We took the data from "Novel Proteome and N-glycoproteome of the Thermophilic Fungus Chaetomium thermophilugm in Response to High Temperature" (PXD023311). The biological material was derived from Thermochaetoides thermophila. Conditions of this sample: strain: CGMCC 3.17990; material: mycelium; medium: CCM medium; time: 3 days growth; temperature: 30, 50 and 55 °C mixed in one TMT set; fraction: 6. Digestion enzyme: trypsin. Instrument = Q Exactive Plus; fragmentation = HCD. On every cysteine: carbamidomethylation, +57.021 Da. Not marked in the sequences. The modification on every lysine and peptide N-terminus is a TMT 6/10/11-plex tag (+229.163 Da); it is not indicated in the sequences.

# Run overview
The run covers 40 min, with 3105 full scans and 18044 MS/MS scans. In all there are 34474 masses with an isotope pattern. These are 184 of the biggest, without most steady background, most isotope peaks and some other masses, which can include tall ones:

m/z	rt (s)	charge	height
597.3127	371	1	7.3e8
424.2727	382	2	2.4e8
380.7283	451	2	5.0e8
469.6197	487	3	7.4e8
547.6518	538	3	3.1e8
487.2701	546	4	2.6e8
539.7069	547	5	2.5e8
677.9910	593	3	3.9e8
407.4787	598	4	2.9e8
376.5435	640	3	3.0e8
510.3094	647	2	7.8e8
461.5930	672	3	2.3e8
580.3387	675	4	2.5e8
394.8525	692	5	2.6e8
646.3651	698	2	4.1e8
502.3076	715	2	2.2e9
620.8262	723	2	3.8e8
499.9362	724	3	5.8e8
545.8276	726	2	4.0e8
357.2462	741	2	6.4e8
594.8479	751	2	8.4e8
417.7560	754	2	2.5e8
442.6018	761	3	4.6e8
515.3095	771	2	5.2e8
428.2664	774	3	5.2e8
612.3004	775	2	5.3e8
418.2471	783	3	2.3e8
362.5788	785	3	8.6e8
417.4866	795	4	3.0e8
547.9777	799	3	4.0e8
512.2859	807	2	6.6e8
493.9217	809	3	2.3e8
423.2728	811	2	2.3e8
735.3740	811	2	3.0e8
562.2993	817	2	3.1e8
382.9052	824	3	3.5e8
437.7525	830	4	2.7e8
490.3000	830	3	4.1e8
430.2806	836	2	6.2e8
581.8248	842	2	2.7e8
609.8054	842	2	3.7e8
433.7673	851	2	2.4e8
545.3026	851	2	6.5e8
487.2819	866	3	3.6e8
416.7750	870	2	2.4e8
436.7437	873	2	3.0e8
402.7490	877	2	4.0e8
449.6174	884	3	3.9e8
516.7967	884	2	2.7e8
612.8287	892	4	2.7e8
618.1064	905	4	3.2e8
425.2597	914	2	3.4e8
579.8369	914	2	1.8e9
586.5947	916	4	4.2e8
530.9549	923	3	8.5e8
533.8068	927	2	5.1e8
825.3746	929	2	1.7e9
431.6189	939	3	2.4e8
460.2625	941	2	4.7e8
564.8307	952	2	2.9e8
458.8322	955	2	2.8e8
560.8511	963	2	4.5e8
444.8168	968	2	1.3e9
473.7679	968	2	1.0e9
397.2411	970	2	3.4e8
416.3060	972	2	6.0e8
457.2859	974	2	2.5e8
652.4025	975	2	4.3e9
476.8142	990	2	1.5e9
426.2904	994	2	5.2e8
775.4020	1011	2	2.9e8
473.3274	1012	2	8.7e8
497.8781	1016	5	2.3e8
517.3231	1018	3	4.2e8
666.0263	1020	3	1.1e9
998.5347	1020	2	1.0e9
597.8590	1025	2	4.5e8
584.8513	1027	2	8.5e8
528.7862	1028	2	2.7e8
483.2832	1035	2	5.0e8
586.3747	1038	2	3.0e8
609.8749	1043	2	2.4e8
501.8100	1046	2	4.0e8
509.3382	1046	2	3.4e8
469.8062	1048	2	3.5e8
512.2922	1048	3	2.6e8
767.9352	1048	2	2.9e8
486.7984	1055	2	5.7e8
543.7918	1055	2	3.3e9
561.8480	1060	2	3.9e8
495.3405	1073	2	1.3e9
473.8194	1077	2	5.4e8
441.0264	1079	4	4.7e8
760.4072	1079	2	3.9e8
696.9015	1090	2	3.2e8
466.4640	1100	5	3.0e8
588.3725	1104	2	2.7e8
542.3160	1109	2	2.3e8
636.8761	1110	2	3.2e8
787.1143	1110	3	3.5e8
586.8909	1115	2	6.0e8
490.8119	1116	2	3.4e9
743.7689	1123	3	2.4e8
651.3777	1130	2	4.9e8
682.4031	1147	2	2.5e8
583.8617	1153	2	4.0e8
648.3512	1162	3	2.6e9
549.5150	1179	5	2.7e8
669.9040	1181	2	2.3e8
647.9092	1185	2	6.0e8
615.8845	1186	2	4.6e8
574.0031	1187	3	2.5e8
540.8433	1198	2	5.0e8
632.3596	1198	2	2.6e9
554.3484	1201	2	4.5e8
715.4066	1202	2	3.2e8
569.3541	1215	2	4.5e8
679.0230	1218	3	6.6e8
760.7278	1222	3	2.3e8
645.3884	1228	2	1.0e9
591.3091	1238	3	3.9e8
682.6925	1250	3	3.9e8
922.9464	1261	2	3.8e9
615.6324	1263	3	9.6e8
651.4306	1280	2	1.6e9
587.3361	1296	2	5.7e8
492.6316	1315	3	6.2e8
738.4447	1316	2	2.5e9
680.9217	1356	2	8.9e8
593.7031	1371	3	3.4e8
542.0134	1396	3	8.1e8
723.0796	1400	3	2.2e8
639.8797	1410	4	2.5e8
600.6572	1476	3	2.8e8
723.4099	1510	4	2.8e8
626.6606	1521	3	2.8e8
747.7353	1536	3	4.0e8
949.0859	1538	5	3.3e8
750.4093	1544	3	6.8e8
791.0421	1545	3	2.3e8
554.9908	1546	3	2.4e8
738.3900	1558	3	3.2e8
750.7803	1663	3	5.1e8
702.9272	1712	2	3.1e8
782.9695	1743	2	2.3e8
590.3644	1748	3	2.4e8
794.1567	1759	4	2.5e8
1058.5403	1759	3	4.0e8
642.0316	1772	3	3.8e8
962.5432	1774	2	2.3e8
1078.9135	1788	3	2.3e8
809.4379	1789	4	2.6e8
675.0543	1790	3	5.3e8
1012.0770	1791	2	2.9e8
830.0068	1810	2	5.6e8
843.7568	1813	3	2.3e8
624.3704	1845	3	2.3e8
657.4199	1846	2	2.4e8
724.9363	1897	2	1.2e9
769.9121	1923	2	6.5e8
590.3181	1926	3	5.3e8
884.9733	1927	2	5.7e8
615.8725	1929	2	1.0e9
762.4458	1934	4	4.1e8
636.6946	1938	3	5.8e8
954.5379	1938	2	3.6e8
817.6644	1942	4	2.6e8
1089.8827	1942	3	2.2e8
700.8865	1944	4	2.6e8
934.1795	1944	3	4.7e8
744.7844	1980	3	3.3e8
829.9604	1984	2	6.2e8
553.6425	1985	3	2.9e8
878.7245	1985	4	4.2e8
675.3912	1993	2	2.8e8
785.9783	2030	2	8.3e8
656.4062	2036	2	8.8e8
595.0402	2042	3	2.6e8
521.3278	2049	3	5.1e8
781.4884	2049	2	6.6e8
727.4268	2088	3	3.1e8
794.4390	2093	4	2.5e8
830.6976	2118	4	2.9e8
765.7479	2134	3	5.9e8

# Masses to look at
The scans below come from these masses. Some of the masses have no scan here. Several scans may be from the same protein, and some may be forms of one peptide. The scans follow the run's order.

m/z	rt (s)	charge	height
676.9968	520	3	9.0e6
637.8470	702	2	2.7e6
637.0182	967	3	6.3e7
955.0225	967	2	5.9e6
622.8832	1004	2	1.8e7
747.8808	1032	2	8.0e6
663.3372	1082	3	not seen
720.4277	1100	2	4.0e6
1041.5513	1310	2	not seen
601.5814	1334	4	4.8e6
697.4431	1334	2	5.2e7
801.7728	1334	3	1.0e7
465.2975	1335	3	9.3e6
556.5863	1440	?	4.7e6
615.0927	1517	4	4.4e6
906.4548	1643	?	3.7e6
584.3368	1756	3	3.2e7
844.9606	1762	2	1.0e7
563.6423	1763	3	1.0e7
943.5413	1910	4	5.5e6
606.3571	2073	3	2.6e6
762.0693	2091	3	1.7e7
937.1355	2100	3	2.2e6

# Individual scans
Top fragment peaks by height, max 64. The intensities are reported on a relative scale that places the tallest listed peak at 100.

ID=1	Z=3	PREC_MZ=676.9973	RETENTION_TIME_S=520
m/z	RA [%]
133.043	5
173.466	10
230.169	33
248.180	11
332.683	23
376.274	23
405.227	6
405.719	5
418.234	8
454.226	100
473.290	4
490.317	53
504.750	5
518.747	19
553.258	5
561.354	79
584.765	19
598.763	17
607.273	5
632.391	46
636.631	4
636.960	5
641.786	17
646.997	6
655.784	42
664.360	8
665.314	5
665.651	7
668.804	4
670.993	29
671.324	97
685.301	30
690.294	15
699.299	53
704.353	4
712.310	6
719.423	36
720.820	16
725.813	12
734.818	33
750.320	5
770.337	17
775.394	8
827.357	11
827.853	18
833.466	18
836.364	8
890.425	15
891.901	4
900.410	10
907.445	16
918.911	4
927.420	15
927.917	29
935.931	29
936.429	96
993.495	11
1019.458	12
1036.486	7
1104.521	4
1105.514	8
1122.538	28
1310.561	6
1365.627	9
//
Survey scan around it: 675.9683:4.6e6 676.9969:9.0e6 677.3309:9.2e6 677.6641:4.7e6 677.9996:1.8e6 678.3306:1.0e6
Peaks accounted for: b6^2+ 454.23, p-17^3+ 671.32, y3 561.35, y2 490.32, b10^2+ 699.30, y4 632.39, b9^2+ 655.78, y5 719.42, b11^2+ 734.82, whole tag 230.17, p-18^3+ 670.99, y8 1122.54, b3^2+ 332.68, y1 376.27, b7^2+ 518.75, b13^2+ M+1 827.85, y6 833.47, b12^2+ 770.34, b8^2+ 598.76, b6 907.45, b10-18^2+ 690.29, b6-17 890.43, b7-17 1019.46, b11-18^2+ 725.81, y7 993.50, b13^2+ 827.36, y11 1365.63, b3 664.36, y8-17 1105.51, b5-17 775.39, b7 1036.49, b9 1310.56, y8-17^2+ 553.26, imm. C(cam) 133.04, b4-17 704.35, y8-18 1104.52, y2-17 473.29
Assignment: YRDGADECNSAANK
Match confidence: 0.99
Protein: Uncharacterized protein (CTHT_0019620, G0S346, Chaetomium thermophilum)

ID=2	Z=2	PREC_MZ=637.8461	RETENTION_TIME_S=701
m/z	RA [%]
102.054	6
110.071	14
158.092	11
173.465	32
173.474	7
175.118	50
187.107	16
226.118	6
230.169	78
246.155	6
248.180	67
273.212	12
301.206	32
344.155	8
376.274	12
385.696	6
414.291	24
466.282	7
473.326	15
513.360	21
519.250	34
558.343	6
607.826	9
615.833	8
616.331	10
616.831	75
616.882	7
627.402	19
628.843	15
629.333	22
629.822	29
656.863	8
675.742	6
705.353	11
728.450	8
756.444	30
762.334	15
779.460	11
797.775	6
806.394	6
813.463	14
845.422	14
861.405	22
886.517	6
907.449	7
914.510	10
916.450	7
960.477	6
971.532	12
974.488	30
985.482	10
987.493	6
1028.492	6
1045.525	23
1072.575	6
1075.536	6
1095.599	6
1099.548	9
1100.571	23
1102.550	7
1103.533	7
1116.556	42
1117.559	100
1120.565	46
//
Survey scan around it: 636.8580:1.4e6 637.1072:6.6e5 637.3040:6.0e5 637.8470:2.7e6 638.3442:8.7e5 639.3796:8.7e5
Peaks accounted for: whole tag 230.17, y1 175.12, y5 519.25, b1 301.21, b5 756.44, y9 974.49, b2 414.29, b9 1100.57, p-17^2+ 629.33, y8 861.41, b3 513.36, b4 627.40, y7 762.33, p-18^2+ 628.84, b6 813.46, a1 273.21, b8 971.53, y1-17 158.09, b7 914.51, a5 728.45, y3-17 344.16, imm. E 102.05, a9 1072.58, a7 886.52
Assignment: ALVNEGTGER
Match confidence: 0.99
Protein: 6-phosphogluconolactonase (CTHT_0025400, G0S5Y8, Chaetomium thermophilum)

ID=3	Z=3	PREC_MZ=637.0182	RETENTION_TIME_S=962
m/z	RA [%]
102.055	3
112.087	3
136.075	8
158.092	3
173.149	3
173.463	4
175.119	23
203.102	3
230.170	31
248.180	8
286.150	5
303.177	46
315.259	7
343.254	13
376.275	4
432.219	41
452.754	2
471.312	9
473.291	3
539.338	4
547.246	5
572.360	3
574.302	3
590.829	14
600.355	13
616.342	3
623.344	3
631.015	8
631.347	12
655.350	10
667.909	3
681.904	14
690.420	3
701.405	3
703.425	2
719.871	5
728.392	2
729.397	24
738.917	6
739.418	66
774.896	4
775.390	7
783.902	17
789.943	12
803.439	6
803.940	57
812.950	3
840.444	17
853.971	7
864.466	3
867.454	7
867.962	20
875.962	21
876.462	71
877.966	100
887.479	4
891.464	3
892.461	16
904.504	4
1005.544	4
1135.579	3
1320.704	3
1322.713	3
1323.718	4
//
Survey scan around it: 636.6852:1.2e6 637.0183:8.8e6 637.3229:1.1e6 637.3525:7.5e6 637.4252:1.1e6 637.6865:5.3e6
Peaks accounted for: b8^2+ 739.42, b9^2+ 803.94, y2 303.18, y3 432.22, whole tag 230.17, b4 729.40, y1 175.12, b10^2+ 867.96, y10^2+ 783.90, b5 892.46, y7^2+ 590.83, b7^2+ 681.90, b1 343.25, b3 600.36, p-17^3+ 631.35, y8^2+ 655.35, b2 471.31, imm. Y 136.08, p-18^3+ 631.02, y10-17^2+ 775.39, a1 315.26, y2-17 286.15, y9^2+ 719.87, y4 547.25, b6 1005.54, y5 904.50, y10-18^2+ 774.90, y5-17 887.48, a4 701.41, y1-17 158.09, a3 572.36, imm. R-17 112.09, int(KD) 473.29, imm. E 102.06, a5 864.47, y5^2+ 452.75
Assignment: LQEEYIKDEQR
Match confidence: 0.99
Protein: 26S proteasome regulatory subunit 6B homolog (CTHT_0016320, G0S283, Chaetomium thermophilum)

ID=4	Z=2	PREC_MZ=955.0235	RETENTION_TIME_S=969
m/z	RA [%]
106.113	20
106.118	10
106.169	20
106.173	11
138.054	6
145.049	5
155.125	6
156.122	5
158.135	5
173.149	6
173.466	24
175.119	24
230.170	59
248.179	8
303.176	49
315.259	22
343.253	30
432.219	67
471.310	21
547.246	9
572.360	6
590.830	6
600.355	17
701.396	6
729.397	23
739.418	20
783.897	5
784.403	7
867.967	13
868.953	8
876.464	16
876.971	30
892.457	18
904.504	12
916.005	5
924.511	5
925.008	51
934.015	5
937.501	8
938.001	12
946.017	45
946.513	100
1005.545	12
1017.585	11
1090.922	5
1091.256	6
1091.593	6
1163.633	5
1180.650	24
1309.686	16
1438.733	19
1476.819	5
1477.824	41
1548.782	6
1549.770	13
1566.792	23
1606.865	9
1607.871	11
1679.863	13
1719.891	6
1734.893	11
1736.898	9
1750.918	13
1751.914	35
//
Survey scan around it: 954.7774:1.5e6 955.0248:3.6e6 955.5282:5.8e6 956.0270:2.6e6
The same neutral mass as scan 3, at another charge and at about the same time. The peaks in common include that scan's b10^2+, y1, y2, y3, y4, y5, y7^2+ and y10^2+.
Peaks accounted for: p-17^2+ 946.51, y3 432.22, whole tag 230.17, y2 303.18, p-18^2+ 946.02, b8 1477.82, b1 343.25, y1 175.12, y7 1180.65, y10 1566.79, b4 729.40, a1 315.26, b2 471.31, b8^2+ 739.42, y9 1438.73, b5 892.46, b3 600.36, y8 1309.69, b10^2+ 867.97, y10-17 1549.77, y5 904.50, b6 1005.55, y6 1017.59, b9 M+1 1607.87, b9 1606.87, y4 547.25, y10^2+ M+1 784.40, y7^2+ 590.83, a3 572.36, y10-18 1548.78, a4 701.40, y10^2+ 783.90, y7-17 1163.63
Assignment: LQEEYIKDEQR
Match confidence: 0.99
Protein: 26S proteasome regulatory subunit 6B homolog (CTHT_0016320, G0S283, Chaetomium thermophilum)

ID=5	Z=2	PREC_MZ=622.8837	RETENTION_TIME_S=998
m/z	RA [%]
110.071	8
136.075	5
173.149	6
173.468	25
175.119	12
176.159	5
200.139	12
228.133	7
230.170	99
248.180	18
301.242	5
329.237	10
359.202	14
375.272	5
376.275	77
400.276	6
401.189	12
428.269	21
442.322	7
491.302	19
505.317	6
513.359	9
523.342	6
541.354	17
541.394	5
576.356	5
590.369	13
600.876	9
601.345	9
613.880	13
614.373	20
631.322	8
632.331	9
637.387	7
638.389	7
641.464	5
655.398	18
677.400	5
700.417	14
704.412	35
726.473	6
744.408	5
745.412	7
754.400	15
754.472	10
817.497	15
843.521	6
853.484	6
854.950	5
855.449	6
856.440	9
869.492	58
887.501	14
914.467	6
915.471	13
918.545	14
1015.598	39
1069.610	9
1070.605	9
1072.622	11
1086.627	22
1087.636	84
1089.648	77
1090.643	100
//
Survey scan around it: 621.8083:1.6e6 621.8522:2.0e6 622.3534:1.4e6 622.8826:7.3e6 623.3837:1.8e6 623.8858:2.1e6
Peaks accounted for: whole tag 230.17, y1 376.28, b6 869.49, y4 704.41, b2 428.27, p-17^2+ 614.37, y2 491.30, b4 655.40, b3 541.35, y5 817.50, y6 918.55, p-18^2+ 613.88, y3 590.37, a3 513.36, b4-18 637.39, b3-18 523.34, a2 400.28
Assignment: PTINVDK
Match confidence: 0.99
Protein: phenylalanine--tRNA ligase (CTHT_0024970, G0S5P2, Chaetomium thermophilum)

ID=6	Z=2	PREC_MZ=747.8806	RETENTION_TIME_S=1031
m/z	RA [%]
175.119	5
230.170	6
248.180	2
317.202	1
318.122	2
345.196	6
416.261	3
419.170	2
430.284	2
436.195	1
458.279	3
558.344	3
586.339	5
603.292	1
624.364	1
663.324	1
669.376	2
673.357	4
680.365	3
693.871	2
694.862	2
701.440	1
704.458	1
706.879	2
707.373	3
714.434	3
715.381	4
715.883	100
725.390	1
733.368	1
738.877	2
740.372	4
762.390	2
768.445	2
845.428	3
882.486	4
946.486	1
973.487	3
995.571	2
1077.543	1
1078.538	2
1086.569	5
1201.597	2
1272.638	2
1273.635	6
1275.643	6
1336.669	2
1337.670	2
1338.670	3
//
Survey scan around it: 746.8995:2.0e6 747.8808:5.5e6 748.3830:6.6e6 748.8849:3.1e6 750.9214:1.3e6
Peaks accounted for: p-64^2+ 715.88, b1 345.20, whole tag 230.17, y9-64 1086.57, b3 586.34, y1 175.12, b6-64 882.49, y7-64 845.43, y8-64 973.49, b2 458.28, a3 558.34, y3-17 419.17, b4-64 669.38, b5-64 768.45, y2-17 318.12, b7-64 995.57, y6 762.39, p-18^2+ 738.88, a2 430.28, b6 946.49, b4 733.37, y5 663.32, a1 317.20, y3 436.20
Assignment: DLQM[Oxidation]VNITCR
Match confidence: 0.99
Protein: Prohibitin (CTHT_0057460, G0SCJ5, Chaetomium thermophilum)

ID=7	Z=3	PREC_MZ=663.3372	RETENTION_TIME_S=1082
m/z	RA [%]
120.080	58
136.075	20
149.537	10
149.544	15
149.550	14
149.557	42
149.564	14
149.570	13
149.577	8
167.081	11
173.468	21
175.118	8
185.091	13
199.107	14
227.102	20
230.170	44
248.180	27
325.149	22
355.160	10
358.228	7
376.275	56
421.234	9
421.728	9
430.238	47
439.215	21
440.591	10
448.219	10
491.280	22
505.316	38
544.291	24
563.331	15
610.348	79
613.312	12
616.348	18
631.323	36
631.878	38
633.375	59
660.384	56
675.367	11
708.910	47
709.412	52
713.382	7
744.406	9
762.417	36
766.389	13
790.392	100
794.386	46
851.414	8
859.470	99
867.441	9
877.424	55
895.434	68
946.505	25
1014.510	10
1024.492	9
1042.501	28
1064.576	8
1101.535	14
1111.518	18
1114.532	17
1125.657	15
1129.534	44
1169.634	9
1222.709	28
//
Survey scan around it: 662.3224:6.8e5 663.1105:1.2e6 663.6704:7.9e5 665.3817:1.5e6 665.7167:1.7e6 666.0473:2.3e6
Peaks accounted for: y5 859.47, b6 895.43, y3 633.38, imm. F 120.08, y1 376.28, b6-18 877.42, y5^2+ 430.24, b5 794.39, b8 1129.53, whole tag 230.17, y2 505.32, b4 631.32, y4 762.42, b7 1042.50, y6 946.51, b3 544.29, int(PE) 227.10, imm. Y 136.08, y3-17 616.35, b8-18 1111.52, a8 1101.54, int(PE-28) 199.11, int(SP) 185.09, a5 766.39, b4-18 613.31, int(SP-18) 167.08, a7 1014.51, int(PEQ) 355.16, y4-18 744.41, y5-18^2+ 421.23, b7-18 1024.49, y5-17^2+ 421.73, a6 867.44, b1 358.23
Assignment: QGESYTFSPEQEK
Match confidence: 0.99
Protein: Uncharacterized protein (CTHT_0040850, G0SA34, Chaetomium thermophilum)

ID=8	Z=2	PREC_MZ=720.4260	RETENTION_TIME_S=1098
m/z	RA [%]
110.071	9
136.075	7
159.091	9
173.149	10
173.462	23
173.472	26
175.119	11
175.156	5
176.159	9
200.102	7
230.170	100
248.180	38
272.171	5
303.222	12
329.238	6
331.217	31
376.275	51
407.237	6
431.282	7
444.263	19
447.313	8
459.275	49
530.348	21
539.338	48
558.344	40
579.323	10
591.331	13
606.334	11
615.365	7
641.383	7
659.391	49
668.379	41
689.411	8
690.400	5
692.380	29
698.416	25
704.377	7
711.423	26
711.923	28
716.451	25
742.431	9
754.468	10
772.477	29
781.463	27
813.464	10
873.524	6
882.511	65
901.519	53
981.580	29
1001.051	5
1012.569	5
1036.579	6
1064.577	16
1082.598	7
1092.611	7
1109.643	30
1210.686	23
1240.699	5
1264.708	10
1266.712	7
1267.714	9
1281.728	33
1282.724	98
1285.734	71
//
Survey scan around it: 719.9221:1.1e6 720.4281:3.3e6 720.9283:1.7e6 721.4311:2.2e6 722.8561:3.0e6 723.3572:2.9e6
Peaks accounted for: whole tag 230.17, y5 882.51, b6 901.52, y1 376.28, b2 459.28, b4 659.39, y2 539.34, y3 668.38, b3 558.34, b1 331.22, y7 1109.64, b5 772.48, y6 981.58, p-18^2+ M+1 711.92, y4 781.46, p-18^2+ 711.42, a3 530.35, b7 1064.58, a1 303.22, b5-18 754.47, y7-17 1092.61, imm. Y 136.08, a2 431.28, b4-18 641.38, a7 1036.58, a6 873.52
Assignment: TQVTIEYK
Match confidence: 0.99
Protein: S-adenosylmethionine synthase (CTHT_0009260, G0S098, Chaetomium thermophilum)

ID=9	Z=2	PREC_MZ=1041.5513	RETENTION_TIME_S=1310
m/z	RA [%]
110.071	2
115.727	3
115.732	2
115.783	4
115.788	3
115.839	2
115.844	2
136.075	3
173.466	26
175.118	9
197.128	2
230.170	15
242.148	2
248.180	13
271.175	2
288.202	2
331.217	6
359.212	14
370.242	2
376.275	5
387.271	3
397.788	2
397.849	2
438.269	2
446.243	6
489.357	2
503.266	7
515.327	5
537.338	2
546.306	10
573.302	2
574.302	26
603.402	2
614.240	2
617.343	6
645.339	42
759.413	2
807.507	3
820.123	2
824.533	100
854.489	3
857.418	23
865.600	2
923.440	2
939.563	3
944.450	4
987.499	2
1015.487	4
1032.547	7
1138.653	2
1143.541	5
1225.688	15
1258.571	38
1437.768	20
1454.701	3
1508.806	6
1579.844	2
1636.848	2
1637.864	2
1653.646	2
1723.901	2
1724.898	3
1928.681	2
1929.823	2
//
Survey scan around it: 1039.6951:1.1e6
Peaks accounted for: y7 824.53, b5 645.34, b11 1258.57, b4 574.30, b7 857.42, y13 1437.77, y11 1225.69, whole tag 230.17, b1 359.21, a4 546.31, y1 175.12, p-18^2+ 1032.55, b3 503.27, y14 1508.81, a5 617.34, b2 446.24, a1 331.22, y4 515.33, b10 1143.54, b9 1015.49, b8 944.45, y7-17 807.51, y8 939.56, y3 387.27, b13 1454.70, y17 M+1 1724.90, y16 M+1 1637.86, y10 1138.65, int(PDSAQD) 614.24, y16 1636.85, int(PV) 197.13, int(PVIQV) 537.34, y3-17 370.24, int(PVIQ) 438.27, y2-17 271.18, a9 987.50, y17 1723.90, int(IQ) 242.15, y15 1579.84, y2 288.20
Assignment: ESGAAPDSAQDPVIQVIR
Match confidence: 0.99
Protein: Uncharacterized protein (CTHT_0040070, G0S8R5, Chaetomium thermophilum)

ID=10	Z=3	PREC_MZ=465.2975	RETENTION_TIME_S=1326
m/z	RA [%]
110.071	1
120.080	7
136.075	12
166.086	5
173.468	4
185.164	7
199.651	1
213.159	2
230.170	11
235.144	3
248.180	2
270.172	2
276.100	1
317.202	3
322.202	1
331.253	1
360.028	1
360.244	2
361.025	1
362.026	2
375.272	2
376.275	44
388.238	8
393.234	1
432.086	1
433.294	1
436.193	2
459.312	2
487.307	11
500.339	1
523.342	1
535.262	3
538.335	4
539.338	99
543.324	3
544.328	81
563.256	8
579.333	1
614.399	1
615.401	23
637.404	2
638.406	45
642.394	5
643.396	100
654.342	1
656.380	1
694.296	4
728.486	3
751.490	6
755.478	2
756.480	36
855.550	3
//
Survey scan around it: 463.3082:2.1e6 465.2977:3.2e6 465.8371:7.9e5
Peaks accounted for: b5 643.40, y2 539.34, b4 544.33, y3 638.41, y1 376.28, b6 756.48, a5 615.40, imm. Y 136.08, b3 487.31, whole tag 230.17, b2 388.24, int(VI-28) 185.16, y4 751.49, b7 855.55, a6 728.49, b1 317.20, int(VI) 213.16, a3 459.31, a2 360.24, y2^2+ 270.17
Assignment: SAVGVIVYK
Match confidence: 0.99
Protein: 60S ribosomal protein l21-like protein (CTHT_0011760, G0S0Z3, Chaetomium thermophilum)

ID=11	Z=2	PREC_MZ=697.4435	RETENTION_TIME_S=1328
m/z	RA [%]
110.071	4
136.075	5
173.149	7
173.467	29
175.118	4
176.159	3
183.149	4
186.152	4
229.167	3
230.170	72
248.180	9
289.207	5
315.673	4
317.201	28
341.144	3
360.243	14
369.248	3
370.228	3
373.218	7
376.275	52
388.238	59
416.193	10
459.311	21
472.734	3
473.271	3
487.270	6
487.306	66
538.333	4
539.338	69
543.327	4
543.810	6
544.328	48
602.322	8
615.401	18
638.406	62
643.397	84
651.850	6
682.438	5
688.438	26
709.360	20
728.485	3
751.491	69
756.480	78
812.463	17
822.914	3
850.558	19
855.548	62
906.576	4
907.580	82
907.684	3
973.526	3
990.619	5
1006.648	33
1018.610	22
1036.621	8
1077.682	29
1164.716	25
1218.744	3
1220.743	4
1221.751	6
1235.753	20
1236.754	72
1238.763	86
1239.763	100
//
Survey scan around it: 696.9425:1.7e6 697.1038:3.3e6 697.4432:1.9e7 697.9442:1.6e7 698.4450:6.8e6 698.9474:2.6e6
The same neutral mass as scan 10, in a different charge state and at about the same time. Shared peaks include scan 10's b4, b5, b6, b7, y1, y2, y3 and y4.
Peaks accounted for: b5 643.40, y6 907.58, b6 756.48, whole tag 230.17, y4 751.49, y2 539.34, b3 487.31, y3 638.41, b7 855.55, b2 388.24, y1 376.28, b4 544.33, y7 1006.65, y8 1077.68, b1 317.20, p-18^2+ 688.44, b8 1018.61, a3 459.31, y5 850.56, a5 615.40, a2 360.24, a1 289.21, a8 990.62, imm. Y 136.08, a6 728.49, int(VGVI) 369.25, b2-18 370.23
Assignment: SAVGVIVYK
Match confidence: 0.99
Protein: 60S ribosomal protein l21-like protein (CTHT_0011760, G0S0Z3, Chaetomium thermophilum)
Likely also present: REDMVILTDDPENTNPITQPTR, 4+, precursor 696.86. Ions: y1 175.12, y3 373.22, y5 602.32, y7 812.46, b6 973.53

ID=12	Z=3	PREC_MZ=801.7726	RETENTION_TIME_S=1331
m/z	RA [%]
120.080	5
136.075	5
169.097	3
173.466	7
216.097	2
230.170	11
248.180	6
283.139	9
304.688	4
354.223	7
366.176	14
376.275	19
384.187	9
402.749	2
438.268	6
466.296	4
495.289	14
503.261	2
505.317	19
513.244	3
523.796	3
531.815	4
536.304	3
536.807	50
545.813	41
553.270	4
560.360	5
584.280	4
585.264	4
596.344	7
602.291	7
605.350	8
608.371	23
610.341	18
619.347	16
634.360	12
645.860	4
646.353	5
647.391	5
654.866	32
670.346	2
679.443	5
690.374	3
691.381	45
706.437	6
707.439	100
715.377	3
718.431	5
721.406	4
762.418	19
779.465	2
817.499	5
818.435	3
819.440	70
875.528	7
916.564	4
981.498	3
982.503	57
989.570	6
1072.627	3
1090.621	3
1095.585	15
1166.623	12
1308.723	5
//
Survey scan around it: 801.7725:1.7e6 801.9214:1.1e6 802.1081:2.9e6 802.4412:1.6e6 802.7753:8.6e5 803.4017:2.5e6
Peaks accounted for: b5 707.44, y6 819.44, y7 982.50, b9-18^2+ 536.81, y4 691.38, b9^2+ 545.81, b11^2+ 654.87, b4 608.37, y5 762.42, y2 505.32, y1 376.28, b10-18^2+ 610.34, b10^2+ 619.35, y8 1095.59, b8^2+ 495.29, y9 1166.62, y3 634.36, whole tag 230.17, int(PANT) 384.19, int(PAN) 283.14, int(PANTFA) 602.29, b5^2+ 354.22, b7 875.53, b7^2+ 438.27, b8 989.57, b11 1308.72, imm. F 120.08, a5 679.44, b11-17^2+ 646.35, imm. Y 136.08, b2 466.30, b11-18^2+ 645.86, b4^2+ 304.69, b9 1090.62, int(PA) 169.10, b6^2+ 402.75, int(NT) 216.10
Assignment: VHAAVPANTFAIYGAGEEK
Match confidence: 0.99
Protein: Nascent polypeptide-associated complex subunit beta (CTHT_0014390, G0S1Q0, Chaetomium thermophilum)

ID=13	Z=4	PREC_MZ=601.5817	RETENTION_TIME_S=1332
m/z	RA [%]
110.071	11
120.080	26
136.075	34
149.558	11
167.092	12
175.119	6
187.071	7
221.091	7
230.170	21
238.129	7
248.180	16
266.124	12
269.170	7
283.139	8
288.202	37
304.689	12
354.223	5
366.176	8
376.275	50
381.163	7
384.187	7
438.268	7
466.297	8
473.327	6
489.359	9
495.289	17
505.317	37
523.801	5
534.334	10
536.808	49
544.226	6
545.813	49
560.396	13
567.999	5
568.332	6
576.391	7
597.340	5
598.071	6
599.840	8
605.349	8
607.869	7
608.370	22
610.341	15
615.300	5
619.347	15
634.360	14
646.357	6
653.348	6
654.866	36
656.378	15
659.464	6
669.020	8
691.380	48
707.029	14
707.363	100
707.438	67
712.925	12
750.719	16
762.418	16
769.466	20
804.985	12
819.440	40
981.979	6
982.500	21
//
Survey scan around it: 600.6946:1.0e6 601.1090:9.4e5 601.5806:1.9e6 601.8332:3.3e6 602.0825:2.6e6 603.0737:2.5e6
The same neutral mass as scan 12, in a different charge state and at about the same time. Recurring here: scan 12's b11^2+, y1, y2, y3, y4, y5, y6 and y7.
Peaks accounted for: b5 707.44, y1 376.28, b9-18^2+ 536.81, b9^2+ 545.81, y4 691.38, y6 819.44, y2 505.32, b11^2+ 654.87, imm. Y 136.08, imm. F 120.08, b4 608.37, y7 982.50, whole tag 230.17, b8^2+ 495.29, y5 762.42, b10-18^2+ 610.34, b10^2+ 619.35, y3 634.36, b4^2+ 304.69, imm. H 110.07, int(PAN) 283.14, b2 466.30, b3^2+ 269.17, int(PANT) 384.19, b7^2+ 438.27, int(GE) 187.07, int(YG) 221.09, b11-17^2+ 646.36, b5^2+ 354.22
Assignment: VHAAVPANTFAIYGAGEEK
Match confidence: 0.99
Protein: Nascent polypeptide-associated complex subunit beta (CTHT_0014390, G0S1Q0, Chaetomium thermophilum)

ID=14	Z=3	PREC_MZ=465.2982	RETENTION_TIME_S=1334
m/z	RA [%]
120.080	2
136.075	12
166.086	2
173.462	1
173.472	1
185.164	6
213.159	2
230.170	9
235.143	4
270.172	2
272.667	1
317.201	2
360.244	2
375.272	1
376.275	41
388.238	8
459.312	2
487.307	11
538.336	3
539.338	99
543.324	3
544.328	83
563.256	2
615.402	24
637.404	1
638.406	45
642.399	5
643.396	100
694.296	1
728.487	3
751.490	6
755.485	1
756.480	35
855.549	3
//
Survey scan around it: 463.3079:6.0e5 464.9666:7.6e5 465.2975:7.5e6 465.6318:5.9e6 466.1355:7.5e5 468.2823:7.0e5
Same neutral mass as scan 11, at another charge and at about the same time. Shared peaks include scan 11's b4, b5, b6, b7, y1, y2, y3 and y4.
Peaks accounted for: b5 643.40, y2 539.34, b4 544.33, y3 638.41, y1 376.28, b6 756.48, a5 615.40, imm. Y 136.08, b3 487.31, whole tag 230.17, b2 388.24, y4 751.49, int(VI-28) 185.16, b7 855.55, a6 728.49, b1 317.20, a3 459.31, int(VI) 213.16, a2 360.24, y2^2+ 270.17
Assignment: SAVGVIVYK
Match confidence: 0.99
Protein: 60S ribosomal protein l21-like protein (CTHT_0011760, G0S0Z3, Chaetomium thermophilum)

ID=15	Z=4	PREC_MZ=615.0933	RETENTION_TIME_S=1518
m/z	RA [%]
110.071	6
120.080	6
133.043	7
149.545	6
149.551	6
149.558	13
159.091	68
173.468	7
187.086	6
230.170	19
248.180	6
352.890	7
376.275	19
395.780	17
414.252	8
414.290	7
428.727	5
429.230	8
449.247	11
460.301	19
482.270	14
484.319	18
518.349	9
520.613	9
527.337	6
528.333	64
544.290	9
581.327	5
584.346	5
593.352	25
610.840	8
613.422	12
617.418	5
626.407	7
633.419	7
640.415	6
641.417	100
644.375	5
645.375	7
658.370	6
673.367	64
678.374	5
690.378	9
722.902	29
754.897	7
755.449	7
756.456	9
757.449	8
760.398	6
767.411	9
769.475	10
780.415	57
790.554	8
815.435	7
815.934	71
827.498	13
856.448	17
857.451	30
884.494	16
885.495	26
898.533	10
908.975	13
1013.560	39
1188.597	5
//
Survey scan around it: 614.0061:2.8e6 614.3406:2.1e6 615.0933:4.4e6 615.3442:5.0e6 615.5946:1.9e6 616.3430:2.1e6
Peaks accounted for: b4 641.42, y10^2+ 815.93, imm. W 159.09, b3 528.33, y7^2+ 673.37, y9^2+ 780.42, b7 1013.56, y8^2+ 722.90, y6^2+ 593.35, whole tag 230.17, y4^2+ 460.30, y1 376.28, y3^2+ 395.78, y8^3+ 482.27, b5 827.50, y11^2+ 908.98, a4 613.42, y7^3+ 449.25, b6 898.53, y10^3+ 544.29, y9^3+ 520.61, y3 790.55, p-17^4+ 610.84, b2 414.29, imm. C(cam) 133.04, y5^3+ 352.89, imm. H 110.07, y6-18^2+ 584.35
Assignment: ALNLWADVCEHEGKK
Match confidence: 0.99
Protein: Uncharacterized protein (CTHT_0019620, G0S346, Chaetomium thermophilum)

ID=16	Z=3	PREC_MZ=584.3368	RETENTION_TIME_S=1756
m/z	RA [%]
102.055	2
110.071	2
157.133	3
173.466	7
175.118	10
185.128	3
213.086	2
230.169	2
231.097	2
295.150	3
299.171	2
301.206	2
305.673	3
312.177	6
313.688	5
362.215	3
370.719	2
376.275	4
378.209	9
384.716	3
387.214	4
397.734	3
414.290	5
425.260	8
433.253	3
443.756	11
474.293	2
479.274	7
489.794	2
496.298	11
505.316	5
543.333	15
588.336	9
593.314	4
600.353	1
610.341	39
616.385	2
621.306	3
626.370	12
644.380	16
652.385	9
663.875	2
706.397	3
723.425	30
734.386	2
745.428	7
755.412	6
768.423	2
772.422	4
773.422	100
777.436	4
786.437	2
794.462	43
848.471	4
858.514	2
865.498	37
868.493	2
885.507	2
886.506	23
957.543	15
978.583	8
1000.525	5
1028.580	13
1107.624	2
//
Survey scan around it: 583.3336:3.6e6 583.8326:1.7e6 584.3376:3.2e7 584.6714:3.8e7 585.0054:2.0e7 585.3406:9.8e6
Peaks accounted for: b5 773.42, y7 794.46, y5 610.34, y8 865.50, y6 723.43, b6 886.51, b4 644.38, b7 957.54, b3 543.33, b8 1028.58, b4-18 626.37, y4 496.30, y1 175.12, y3 425.26, y9 978.58, a5 745.43, y4-17 479.27, y2 312.18, b5-18 755.41, b2 414.29, y8-17 848.47, y7-17 777.44, y5-17 593.31, int(LA) 185.13, y2-17 295.15, y7^2+ 397.73, y6-17 706.40, int(LA-28) 157.13, y8^2+ 433.25, y6^2+ 362.22, y5^2+ 305.67, b1 301.21, imm. E 102.06, b6-18 868.49, int(ET-18) 213.09, imm. H 110.07, a6 858.51, int(ET) 231.10, int(ALN) 299.17, a4 616.39, y9^2+ 489.79, whole tag 230.17, y10 1107.62
Assignment: ALETELAALNALHR
Match confidence: 0.99
Protein: Uncharacterized protein (CTHT_0068610, G0SH41, Chaetomium thermophilum)
Likely also present: IMNPTVDVFEK, 3+, precursor 584.33. Ions: y1 376.28, b2 474.29, y2 505.32, b3 588.34, y3 652.39, b5 786.44, b6 885.51, b7 1000.53

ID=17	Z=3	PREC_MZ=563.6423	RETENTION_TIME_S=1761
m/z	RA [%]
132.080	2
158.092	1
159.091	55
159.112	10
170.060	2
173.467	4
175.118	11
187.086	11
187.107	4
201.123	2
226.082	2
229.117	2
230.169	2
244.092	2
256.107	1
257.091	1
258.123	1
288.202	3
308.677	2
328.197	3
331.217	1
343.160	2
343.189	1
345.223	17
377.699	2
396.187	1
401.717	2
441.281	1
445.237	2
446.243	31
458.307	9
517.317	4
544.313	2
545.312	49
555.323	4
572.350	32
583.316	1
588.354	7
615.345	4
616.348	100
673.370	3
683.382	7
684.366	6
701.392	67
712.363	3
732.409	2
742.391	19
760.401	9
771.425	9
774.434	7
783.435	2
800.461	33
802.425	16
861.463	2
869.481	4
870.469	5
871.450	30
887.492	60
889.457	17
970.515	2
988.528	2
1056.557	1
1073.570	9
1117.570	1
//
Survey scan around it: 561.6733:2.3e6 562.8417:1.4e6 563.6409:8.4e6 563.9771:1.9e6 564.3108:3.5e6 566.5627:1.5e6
Peaks accounted for: b4 616.35, y6 701.39, y8 887.49, imm. W 159.09, b3 545.31, y7 800.46, y5 572.35, b2 446.24, b6-18 871.45, y3 345.22, b6 889.46, b5 802.43, y1 175.12, int(SV-28) 159.11, y4 458.31, y9 1073.57, a4 588.35, a5 774.43, y6-18 683.38, y6-17 684.37, y8-17 870.47, a3 517.32, y8-18 869.48, int(SV) 187.11, y5-17 555.32, y3-17 328.20, y2 288.20, b7 988.53, int(VE) 229.12, whole tag 230.17, int(EN) 244.09, a6 861.46, b7-18 970.52, int(VE-28) 201.12, int(VEN) 343.16, y7-17 783.44, int(EN-18) 226.08, b8 1117.57, int(AW) 258.12, y4-17 441.28, b1 331.22, y1-17 158.09
Assignment: TDVAWSVENLGIR
Match confidence: 0.99
Protein: Uncharacterized protein (CTHT_0019620, G0S346, Chaetomium thermophilum)

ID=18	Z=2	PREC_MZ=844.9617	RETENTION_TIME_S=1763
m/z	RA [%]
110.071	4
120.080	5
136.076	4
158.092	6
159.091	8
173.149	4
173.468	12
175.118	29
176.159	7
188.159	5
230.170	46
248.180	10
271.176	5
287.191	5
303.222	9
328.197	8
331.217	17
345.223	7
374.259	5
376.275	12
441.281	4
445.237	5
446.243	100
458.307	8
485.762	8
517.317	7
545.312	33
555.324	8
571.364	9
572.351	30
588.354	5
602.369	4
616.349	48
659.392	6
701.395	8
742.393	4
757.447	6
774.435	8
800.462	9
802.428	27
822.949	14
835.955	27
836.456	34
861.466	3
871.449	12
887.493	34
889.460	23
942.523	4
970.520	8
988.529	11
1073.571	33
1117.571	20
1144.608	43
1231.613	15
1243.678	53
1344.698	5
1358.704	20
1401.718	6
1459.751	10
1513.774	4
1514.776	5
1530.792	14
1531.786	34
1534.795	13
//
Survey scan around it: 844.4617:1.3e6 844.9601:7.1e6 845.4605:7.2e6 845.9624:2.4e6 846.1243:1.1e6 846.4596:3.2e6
Same neutral mass as scan 17, at another charge and at about the same time. Shared peaks include scan 17's y1, y3, y4, y5, y6, y7, y8 and y9.
Peaks accounted for: b2 446.24, y11 1243.68, b4 616.35, whole tag 230.17, y10 1144.61, p-18^2+ M+1 836.46, y8 887.49, y9 1073.57, b3 545.31, y5 572.35, y1 175.12, p-18^2+ 835.96, b5 802.43, b6 889.46, y12 1358.70, b8 1117.57, b1 331.22, b9 1231.61, b6-18 871.45, b7 988.53, y7 800.46, a1 303.22, imm. W 159.09, a5 774.44, y5-17 555.32, b7-18 970.52, y6 701.40, y3-17 328.20, y4 458.31, a3 517.32, y3 345.22, b11 1401.72, y1-17 158.09, a4 588.35, b10 1344.70, y2-17 271.18, y4-17 441.28, a6 861.47
Assignment: TDVAWSVENLGIR
Match confidence: 0.99
Protein: Uncharacterized protein (CTHT_0019620, G0S346, Chaetomium thermophilum)

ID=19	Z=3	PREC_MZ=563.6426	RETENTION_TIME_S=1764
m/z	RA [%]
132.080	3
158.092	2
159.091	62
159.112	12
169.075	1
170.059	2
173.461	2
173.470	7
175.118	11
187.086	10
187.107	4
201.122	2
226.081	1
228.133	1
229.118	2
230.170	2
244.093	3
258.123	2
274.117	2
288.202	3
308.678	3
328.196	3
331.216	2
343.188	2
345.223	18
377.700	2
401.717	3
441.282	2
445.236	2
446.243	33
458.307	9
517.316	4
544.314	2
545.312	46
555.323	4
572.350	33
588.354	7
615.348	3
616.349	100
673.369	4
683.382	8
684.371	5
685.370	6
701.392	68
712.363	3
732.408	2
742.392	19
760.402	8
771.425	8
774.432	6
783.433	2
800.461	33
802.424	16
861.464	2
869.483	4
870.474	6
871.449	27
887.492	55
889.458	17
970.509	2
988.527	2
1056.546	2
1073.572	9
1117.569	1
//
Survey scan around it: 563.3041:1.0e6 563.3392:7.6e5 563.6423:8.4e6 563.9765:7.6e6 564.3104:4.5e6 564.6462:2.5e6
Same precursor as scan 17 and at about the same time. Shared peaks include that scan's y2, y3, y4, y5, y6, y7, y8 and y9.
Peaks accounted for: b4 616.35, y6 701.39, imm. W 159.09, y8 887.49, b3 545.31, b2 446.24, y5 572.35, y7 800.46, b6-18 871.45, y3 345.22, b6 889.46, b5 802.42, int(SV-28) 159.11, y1 175.12, y9 1073.57, y4 458.31, y6-18 683.38, a4 588.35, a5 774.43, y8-17 870.47, y6-17 684.37, y8-18 869.48, y5-17 555.32, int(SV) 187.11, a3 517.32, y3-17 328.20, y2 288.20, int(EN) 244.09, int(VE) 229.12, whole tag 230.17, y7-17 783.43, y1-17 158.09, a6 861.46, int(AW) 258.12, b7 988.53, int(WS) 274.12, y9-17 1056.55, b7-18 970.51, y4-17 441.28, int(VE-28) 201.12, b1 331.22, b8 1117.57, int(EN-18) 226.08, int(NL) 228.13
Assignment: TDVAWSVENLGIR
Match confidence: 0.99
Protein: Uncharacterized protein (CTHT_0019620, G0S346, Chaetomium thermophilum)

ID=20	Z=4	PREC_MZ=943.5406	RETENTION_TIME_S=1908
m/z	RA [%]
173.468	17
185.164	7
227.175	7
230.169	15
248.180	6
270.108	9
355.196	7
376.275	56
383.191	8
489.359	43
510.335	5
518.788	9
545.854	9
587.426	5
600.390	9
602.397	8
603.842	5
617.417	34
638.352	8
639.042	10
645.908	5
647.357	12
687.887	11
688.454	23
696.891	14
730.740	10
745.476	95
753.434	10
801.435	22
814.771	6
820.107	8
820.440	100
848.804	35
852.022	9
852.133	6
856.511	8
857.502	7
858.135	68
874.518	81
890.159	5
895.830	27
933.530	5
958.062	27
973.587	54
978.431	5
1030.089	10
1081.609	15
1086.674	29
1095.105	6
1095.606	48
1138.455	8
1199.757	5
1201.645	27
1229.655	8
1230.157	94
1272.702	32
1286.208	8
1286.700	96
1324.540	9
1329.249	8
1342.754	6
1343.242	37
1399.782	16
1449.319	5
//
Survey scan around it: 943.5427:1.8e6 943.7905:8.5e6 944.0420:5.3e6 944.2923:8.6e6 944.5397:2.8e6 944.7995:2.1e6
Peaks accounted for: b19^3+ 820.44, b20^2+ 1286.70, y5 745.48, b19^2+ 1230.16, y6 874.52, b20^3+ 858.14, y1 376.28, y7 973.59, b16^2+ 1095.61, y2 489.36, b21^2+ 1343.24, y3 617.42, y8 1086.67, b13^2+ 958.06, b18^2+ 1201.65, b21^3+ 895.83, y4 688.45, b18^3+ 801.44, b22^2+ 1399.78, whole tag 230.17, b13^3+ 639.04, b15^2+ 1030.09, b16^3+ 730.74, b6^2+ 545.85, b11^2+ 852.02, int(PDG) 270.11, y6-18 856.51, int(PDGI) 383.19, b7^2+ 602.40, int(II) 227.18, y9 1199.76, b1 587.43, b23^2+ 1449.32, b5^2+ 510.34, b22^3+ 933.53, b8^2+ 645.91
Assignment: KAFLTALSQQRPDGSMPDGIILVEGAQLK
Match confidence: 0.99
Protein: Uncharacterized protein (CTHT_0019620, G0S346, Chaetomium thermophilum)

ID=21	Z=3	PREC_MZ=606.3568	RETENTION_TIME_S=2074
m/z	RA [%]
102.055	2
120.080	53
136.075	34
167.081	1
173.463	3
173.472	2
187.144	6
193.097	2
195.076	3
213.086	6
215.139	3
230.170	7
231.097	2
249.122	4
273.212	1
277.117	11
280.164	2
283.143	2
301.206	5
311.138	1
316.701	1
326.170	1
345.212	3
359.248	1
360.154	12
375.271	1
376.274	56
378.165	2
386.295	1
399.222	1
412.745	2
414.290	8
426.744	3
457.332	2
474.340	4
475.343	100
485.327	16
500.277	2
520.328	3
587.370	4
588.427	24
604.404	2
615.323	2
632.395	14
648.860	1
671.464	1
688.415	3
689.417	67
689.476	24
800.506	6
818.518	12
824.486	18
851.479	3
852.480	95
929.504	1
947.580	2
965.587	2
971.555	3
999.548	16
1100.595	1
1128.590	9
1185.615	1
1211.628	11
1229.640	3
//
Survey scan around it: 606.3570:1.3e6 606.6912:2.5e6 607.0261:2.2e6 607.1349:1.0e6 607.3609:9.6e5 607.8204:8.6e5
Peaks accounted for: y2 475.34, b6 852.48, b5 689.42, y1 376.27, imm. F 120.08, imm. Y 136.08, y4 689.48, y3 588.43, a6 824.49, b3 485.33, b7 999.55, b4 632.40, y5 818.52, int(FET-18) 360.15, int(FE) 277.12, b9-18 1211.63, b8 1128.59, b2 414.29, whole tag 230.17, y5-18 800.51, int(ET-18) 213.09, int(TL-28) 187.14, b1 301.21, int(FE-28) 249.12, b9 1229.64, a7 971.56, int(TL) 215.14, y6 965.59, int(FET) 378.17, imm. E 102.06, int(YF-28) 283.14, y6-18 947.58, a4 604.40, int(ET) 231.10, a3 457.33, a2 386.30, a8 1100.60, int(YF) 311.14, y4-18 671.46, a1 273.21, y1-17 359.25
Assignment: AIAFGYFETLVK
Match confidence: 0.99
Protein: ubiquitinyl hydrolase 1 (CTHT_0001060, G0RYY9, Chaetomium thermophilum)

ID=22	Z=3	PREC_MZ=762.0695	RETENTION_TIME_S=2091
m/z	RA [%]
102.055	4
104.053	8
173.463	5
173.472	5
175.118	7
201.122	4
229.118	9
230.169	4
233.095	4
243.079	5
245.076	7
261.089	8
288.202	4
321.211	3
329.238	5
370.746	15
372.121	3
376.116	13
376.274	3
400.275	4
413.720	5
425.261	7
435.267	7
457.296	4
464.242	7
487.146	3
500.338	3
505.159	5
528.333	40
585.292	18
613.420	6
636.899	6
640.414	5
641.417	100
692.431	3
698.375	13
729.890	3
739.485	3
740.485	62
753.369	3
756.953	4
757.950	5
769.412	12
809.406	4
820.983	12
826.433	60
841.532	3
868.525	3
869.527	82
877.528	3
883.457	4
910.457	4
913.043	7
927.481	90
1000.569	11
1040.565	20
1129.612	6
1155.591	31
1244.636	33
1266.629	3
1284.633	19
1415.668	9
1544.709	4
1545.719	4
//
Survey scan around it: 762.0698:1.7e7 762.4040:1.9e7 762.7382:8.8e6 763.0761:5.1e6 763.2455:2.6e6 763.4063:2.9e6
Peaks accounted for: b5 641.42, y8 927.48, b7 869.53, b6 740.49, y7 826.43, b4 528.33, b10 1244.64, y10 1155.59, y9 1040.57, y11 1284.63, y4 585.29, int(MED) 376.12, y5 698.38, y6 769.41, b8 1000.57, int(VE) 229.12, y12 1415.67, imm. M 104.05, int(EM) 261.09, y1 175.12, int(ED) 245.08, y3 425.26, y8^2+ 464.24, b9 1129.61, a5 613.42, int(EM-18) 243.08, int(EMED) 505.16, b1 329.24, y7^2+ 413.72, int(VE-28) 201.12, y13 M+1 1545.72, b3 457.30, imm. E 102.06, y8-17 910.46, y2 288.20, y13 1544.71, whole tag 230.17, y7-17 809.41, int(EM-28) 233.10, b2 400.28, a7 841.53, y11-18 1266.63, a4 500.34
Assignment: VAGALVEMEDITGAICHLR
Match confidence: 0.99
Protein: Trafficking protein particle complex subunit 12 (CTHT_0035990, G0S734, Chaetomium thermophilum)

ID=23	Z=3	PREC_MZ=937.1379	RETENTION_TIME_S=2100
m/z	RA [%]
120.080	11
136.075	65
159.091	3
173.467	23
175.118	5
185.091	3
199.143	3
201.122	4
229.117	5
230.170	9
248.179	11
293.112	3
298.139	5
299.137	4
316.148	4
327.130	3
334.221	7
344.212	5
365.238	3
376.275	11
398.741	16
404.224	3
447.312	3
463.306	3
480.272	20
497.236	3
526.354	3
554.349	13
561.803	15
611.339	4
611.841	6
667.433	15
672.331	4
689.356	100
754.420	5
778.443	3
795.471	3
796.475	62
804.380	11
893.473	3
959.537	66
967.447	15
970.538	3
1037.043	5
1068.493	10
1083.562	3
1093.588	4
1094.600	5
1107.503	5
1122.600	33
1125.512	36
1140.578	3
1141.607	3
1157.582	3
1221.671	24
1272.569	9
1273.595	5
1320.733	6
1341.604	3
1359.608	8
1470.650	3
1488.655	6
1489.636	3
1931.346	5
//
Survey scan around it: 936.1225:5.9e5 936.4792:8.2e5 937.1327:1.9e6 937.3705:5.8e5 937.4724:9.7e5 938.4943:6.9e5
Peaks accounted for: y7 689.36, b6 959.54, imm. Y 136.08, b5 796.48, y11 1125.51, b7 1122.60, b8 1221.67, b4 667.43, y9 967.45, b3 554.35, y8 804.38, imm. F 120.08, y10 1068.49, whole tag 230.17, y13 1359.61, b9 1320.73, y14 1488.66, int(VE) 229.12, y11-18 1107.50, y1 175.12, a7 1094.60, int(VES-18) 298.14, b1 344.21, int(YY-28) 299.14, y7-17 672.33, int(VES) 316.15, int(VE-28) 201.12, y4 404.22, int(YY) 327.13, int(EY) 293.11, y14-18 1470.65, int(VV) 199.14, y13-18 1341.60, a3 526.35, int(PS) 185.09
Assignment: NPLIEYYVVESFGTYDPSTGATR selected as M+1
Match confidence: 0.99
Protein: Endo-1,4-beta-xylanase (CTHT_0042130, G0SAF9, Chaetomium thermophilum)

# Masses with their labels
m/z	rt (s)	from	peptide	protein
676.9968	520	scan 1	YRDGADECNSAANK	Uncharacterized protein (G0S346)
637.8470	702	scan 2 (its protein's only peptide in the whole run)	ALVNEGTGER	6-phosphogluconolactonase (G0S5Y8) (rests on one peptide)
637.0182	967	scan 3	LQEEYIKDEQR	26S proteasome regulatory subunit 6B homolog (G0S283)
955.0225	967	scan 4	LQEEYIKDEQR	26S proteasome regulatory subunit 6B homolog (G0S283)
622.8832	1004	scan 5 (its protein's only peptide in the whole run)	PTINVDK	phenylalanine--tRNA ligase (G0S5P2) (rests on one peptide)
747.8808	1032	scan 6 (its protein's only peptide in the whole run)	DLQM[Oxidation]VNITCR	Prohibitin (G0SCJ5) (rests on one peptide)
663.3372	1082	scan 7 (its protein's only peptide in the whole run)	QGESYTFSPEQEK	Uncharacterized protein (G0SA34) (rests on one peptide)
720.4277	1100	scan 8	TQVTIEYK	S-adenosylmethionine synthase (G0S098)
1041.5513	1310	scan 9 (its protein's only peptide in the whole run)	ESGAAPDSAQDPVIQVIR	Uncharacterized protein (G0S8R5) (rests on one peptide)
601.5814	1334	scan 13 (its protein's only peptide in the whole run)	VHAAVPANTFAIYGAGEEK	Nascent polypeptide-associated complex subunit beta (G0S1Q0) (rests on one peptide)
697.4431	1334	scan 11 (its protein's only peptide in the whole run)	SAVGVIVYK	60S ribosomal protein l21-like protein (G0S0Z3) (rests on one peptide)
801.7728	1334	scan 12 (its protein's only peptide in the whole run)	VHAAVPANTFAIYGAGEEK	Nascent polypeptide-associated complex subunit beta (G0S1Q0) (rests on one peptide)
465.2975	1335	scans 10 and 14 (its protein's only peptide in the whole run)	SAVGVIVYK	60S ribosomal protein l21-like protein (G0S0Z3) (rests on one peptide)
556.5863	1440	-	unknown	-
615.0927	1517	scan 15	ALNLWADVCEHEGKK	Uncharacterized protein (G0S346)
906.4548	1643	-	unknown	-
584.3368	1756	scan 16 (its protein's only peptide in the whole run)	ALETELAALNALHR	Uncharacterized protein (G0SH41) (rests on one peptide)
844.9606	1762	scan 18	TDVAWSVENLGIR	Uncharacterized protein (G0S346)
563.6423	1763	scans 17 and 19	TDVAWSVENLGIR	Uncharacterized protein (G0S346)
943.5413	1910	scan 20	KAFLTALSQQRPDGSMPDGIILVEGAQLK	Uncharacterized protein (G0S346)
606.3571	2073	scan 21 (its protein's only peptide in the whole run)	AIAFGYFETLVK	ubiquitinyl hydrolase 1 (G0RYY9) (rests on one peptide)
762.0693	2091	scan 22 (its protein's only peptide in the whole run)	VAGALVEMEDITGAICHLR	Trafficking protein particle complex subunit 12 (G0S734) (rests on one peptide)
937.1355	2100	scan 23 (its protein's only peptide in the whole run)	NPLIEYYVVESFGTYDPSTGATR selected as M+1	Endo-1,4-beta-xylanase (G0SAF9) (rests on one peptide)

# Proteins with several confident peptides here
- Scans 1, 15, 17, 18, 19 and 20: 4 peptides of Uncharacterized protein (CTHT_0019620, G0S346, Chaetomium thermophilum). These scans cover residues 117-129, 373-401, 498-512 and 518-531 of its 569 residues.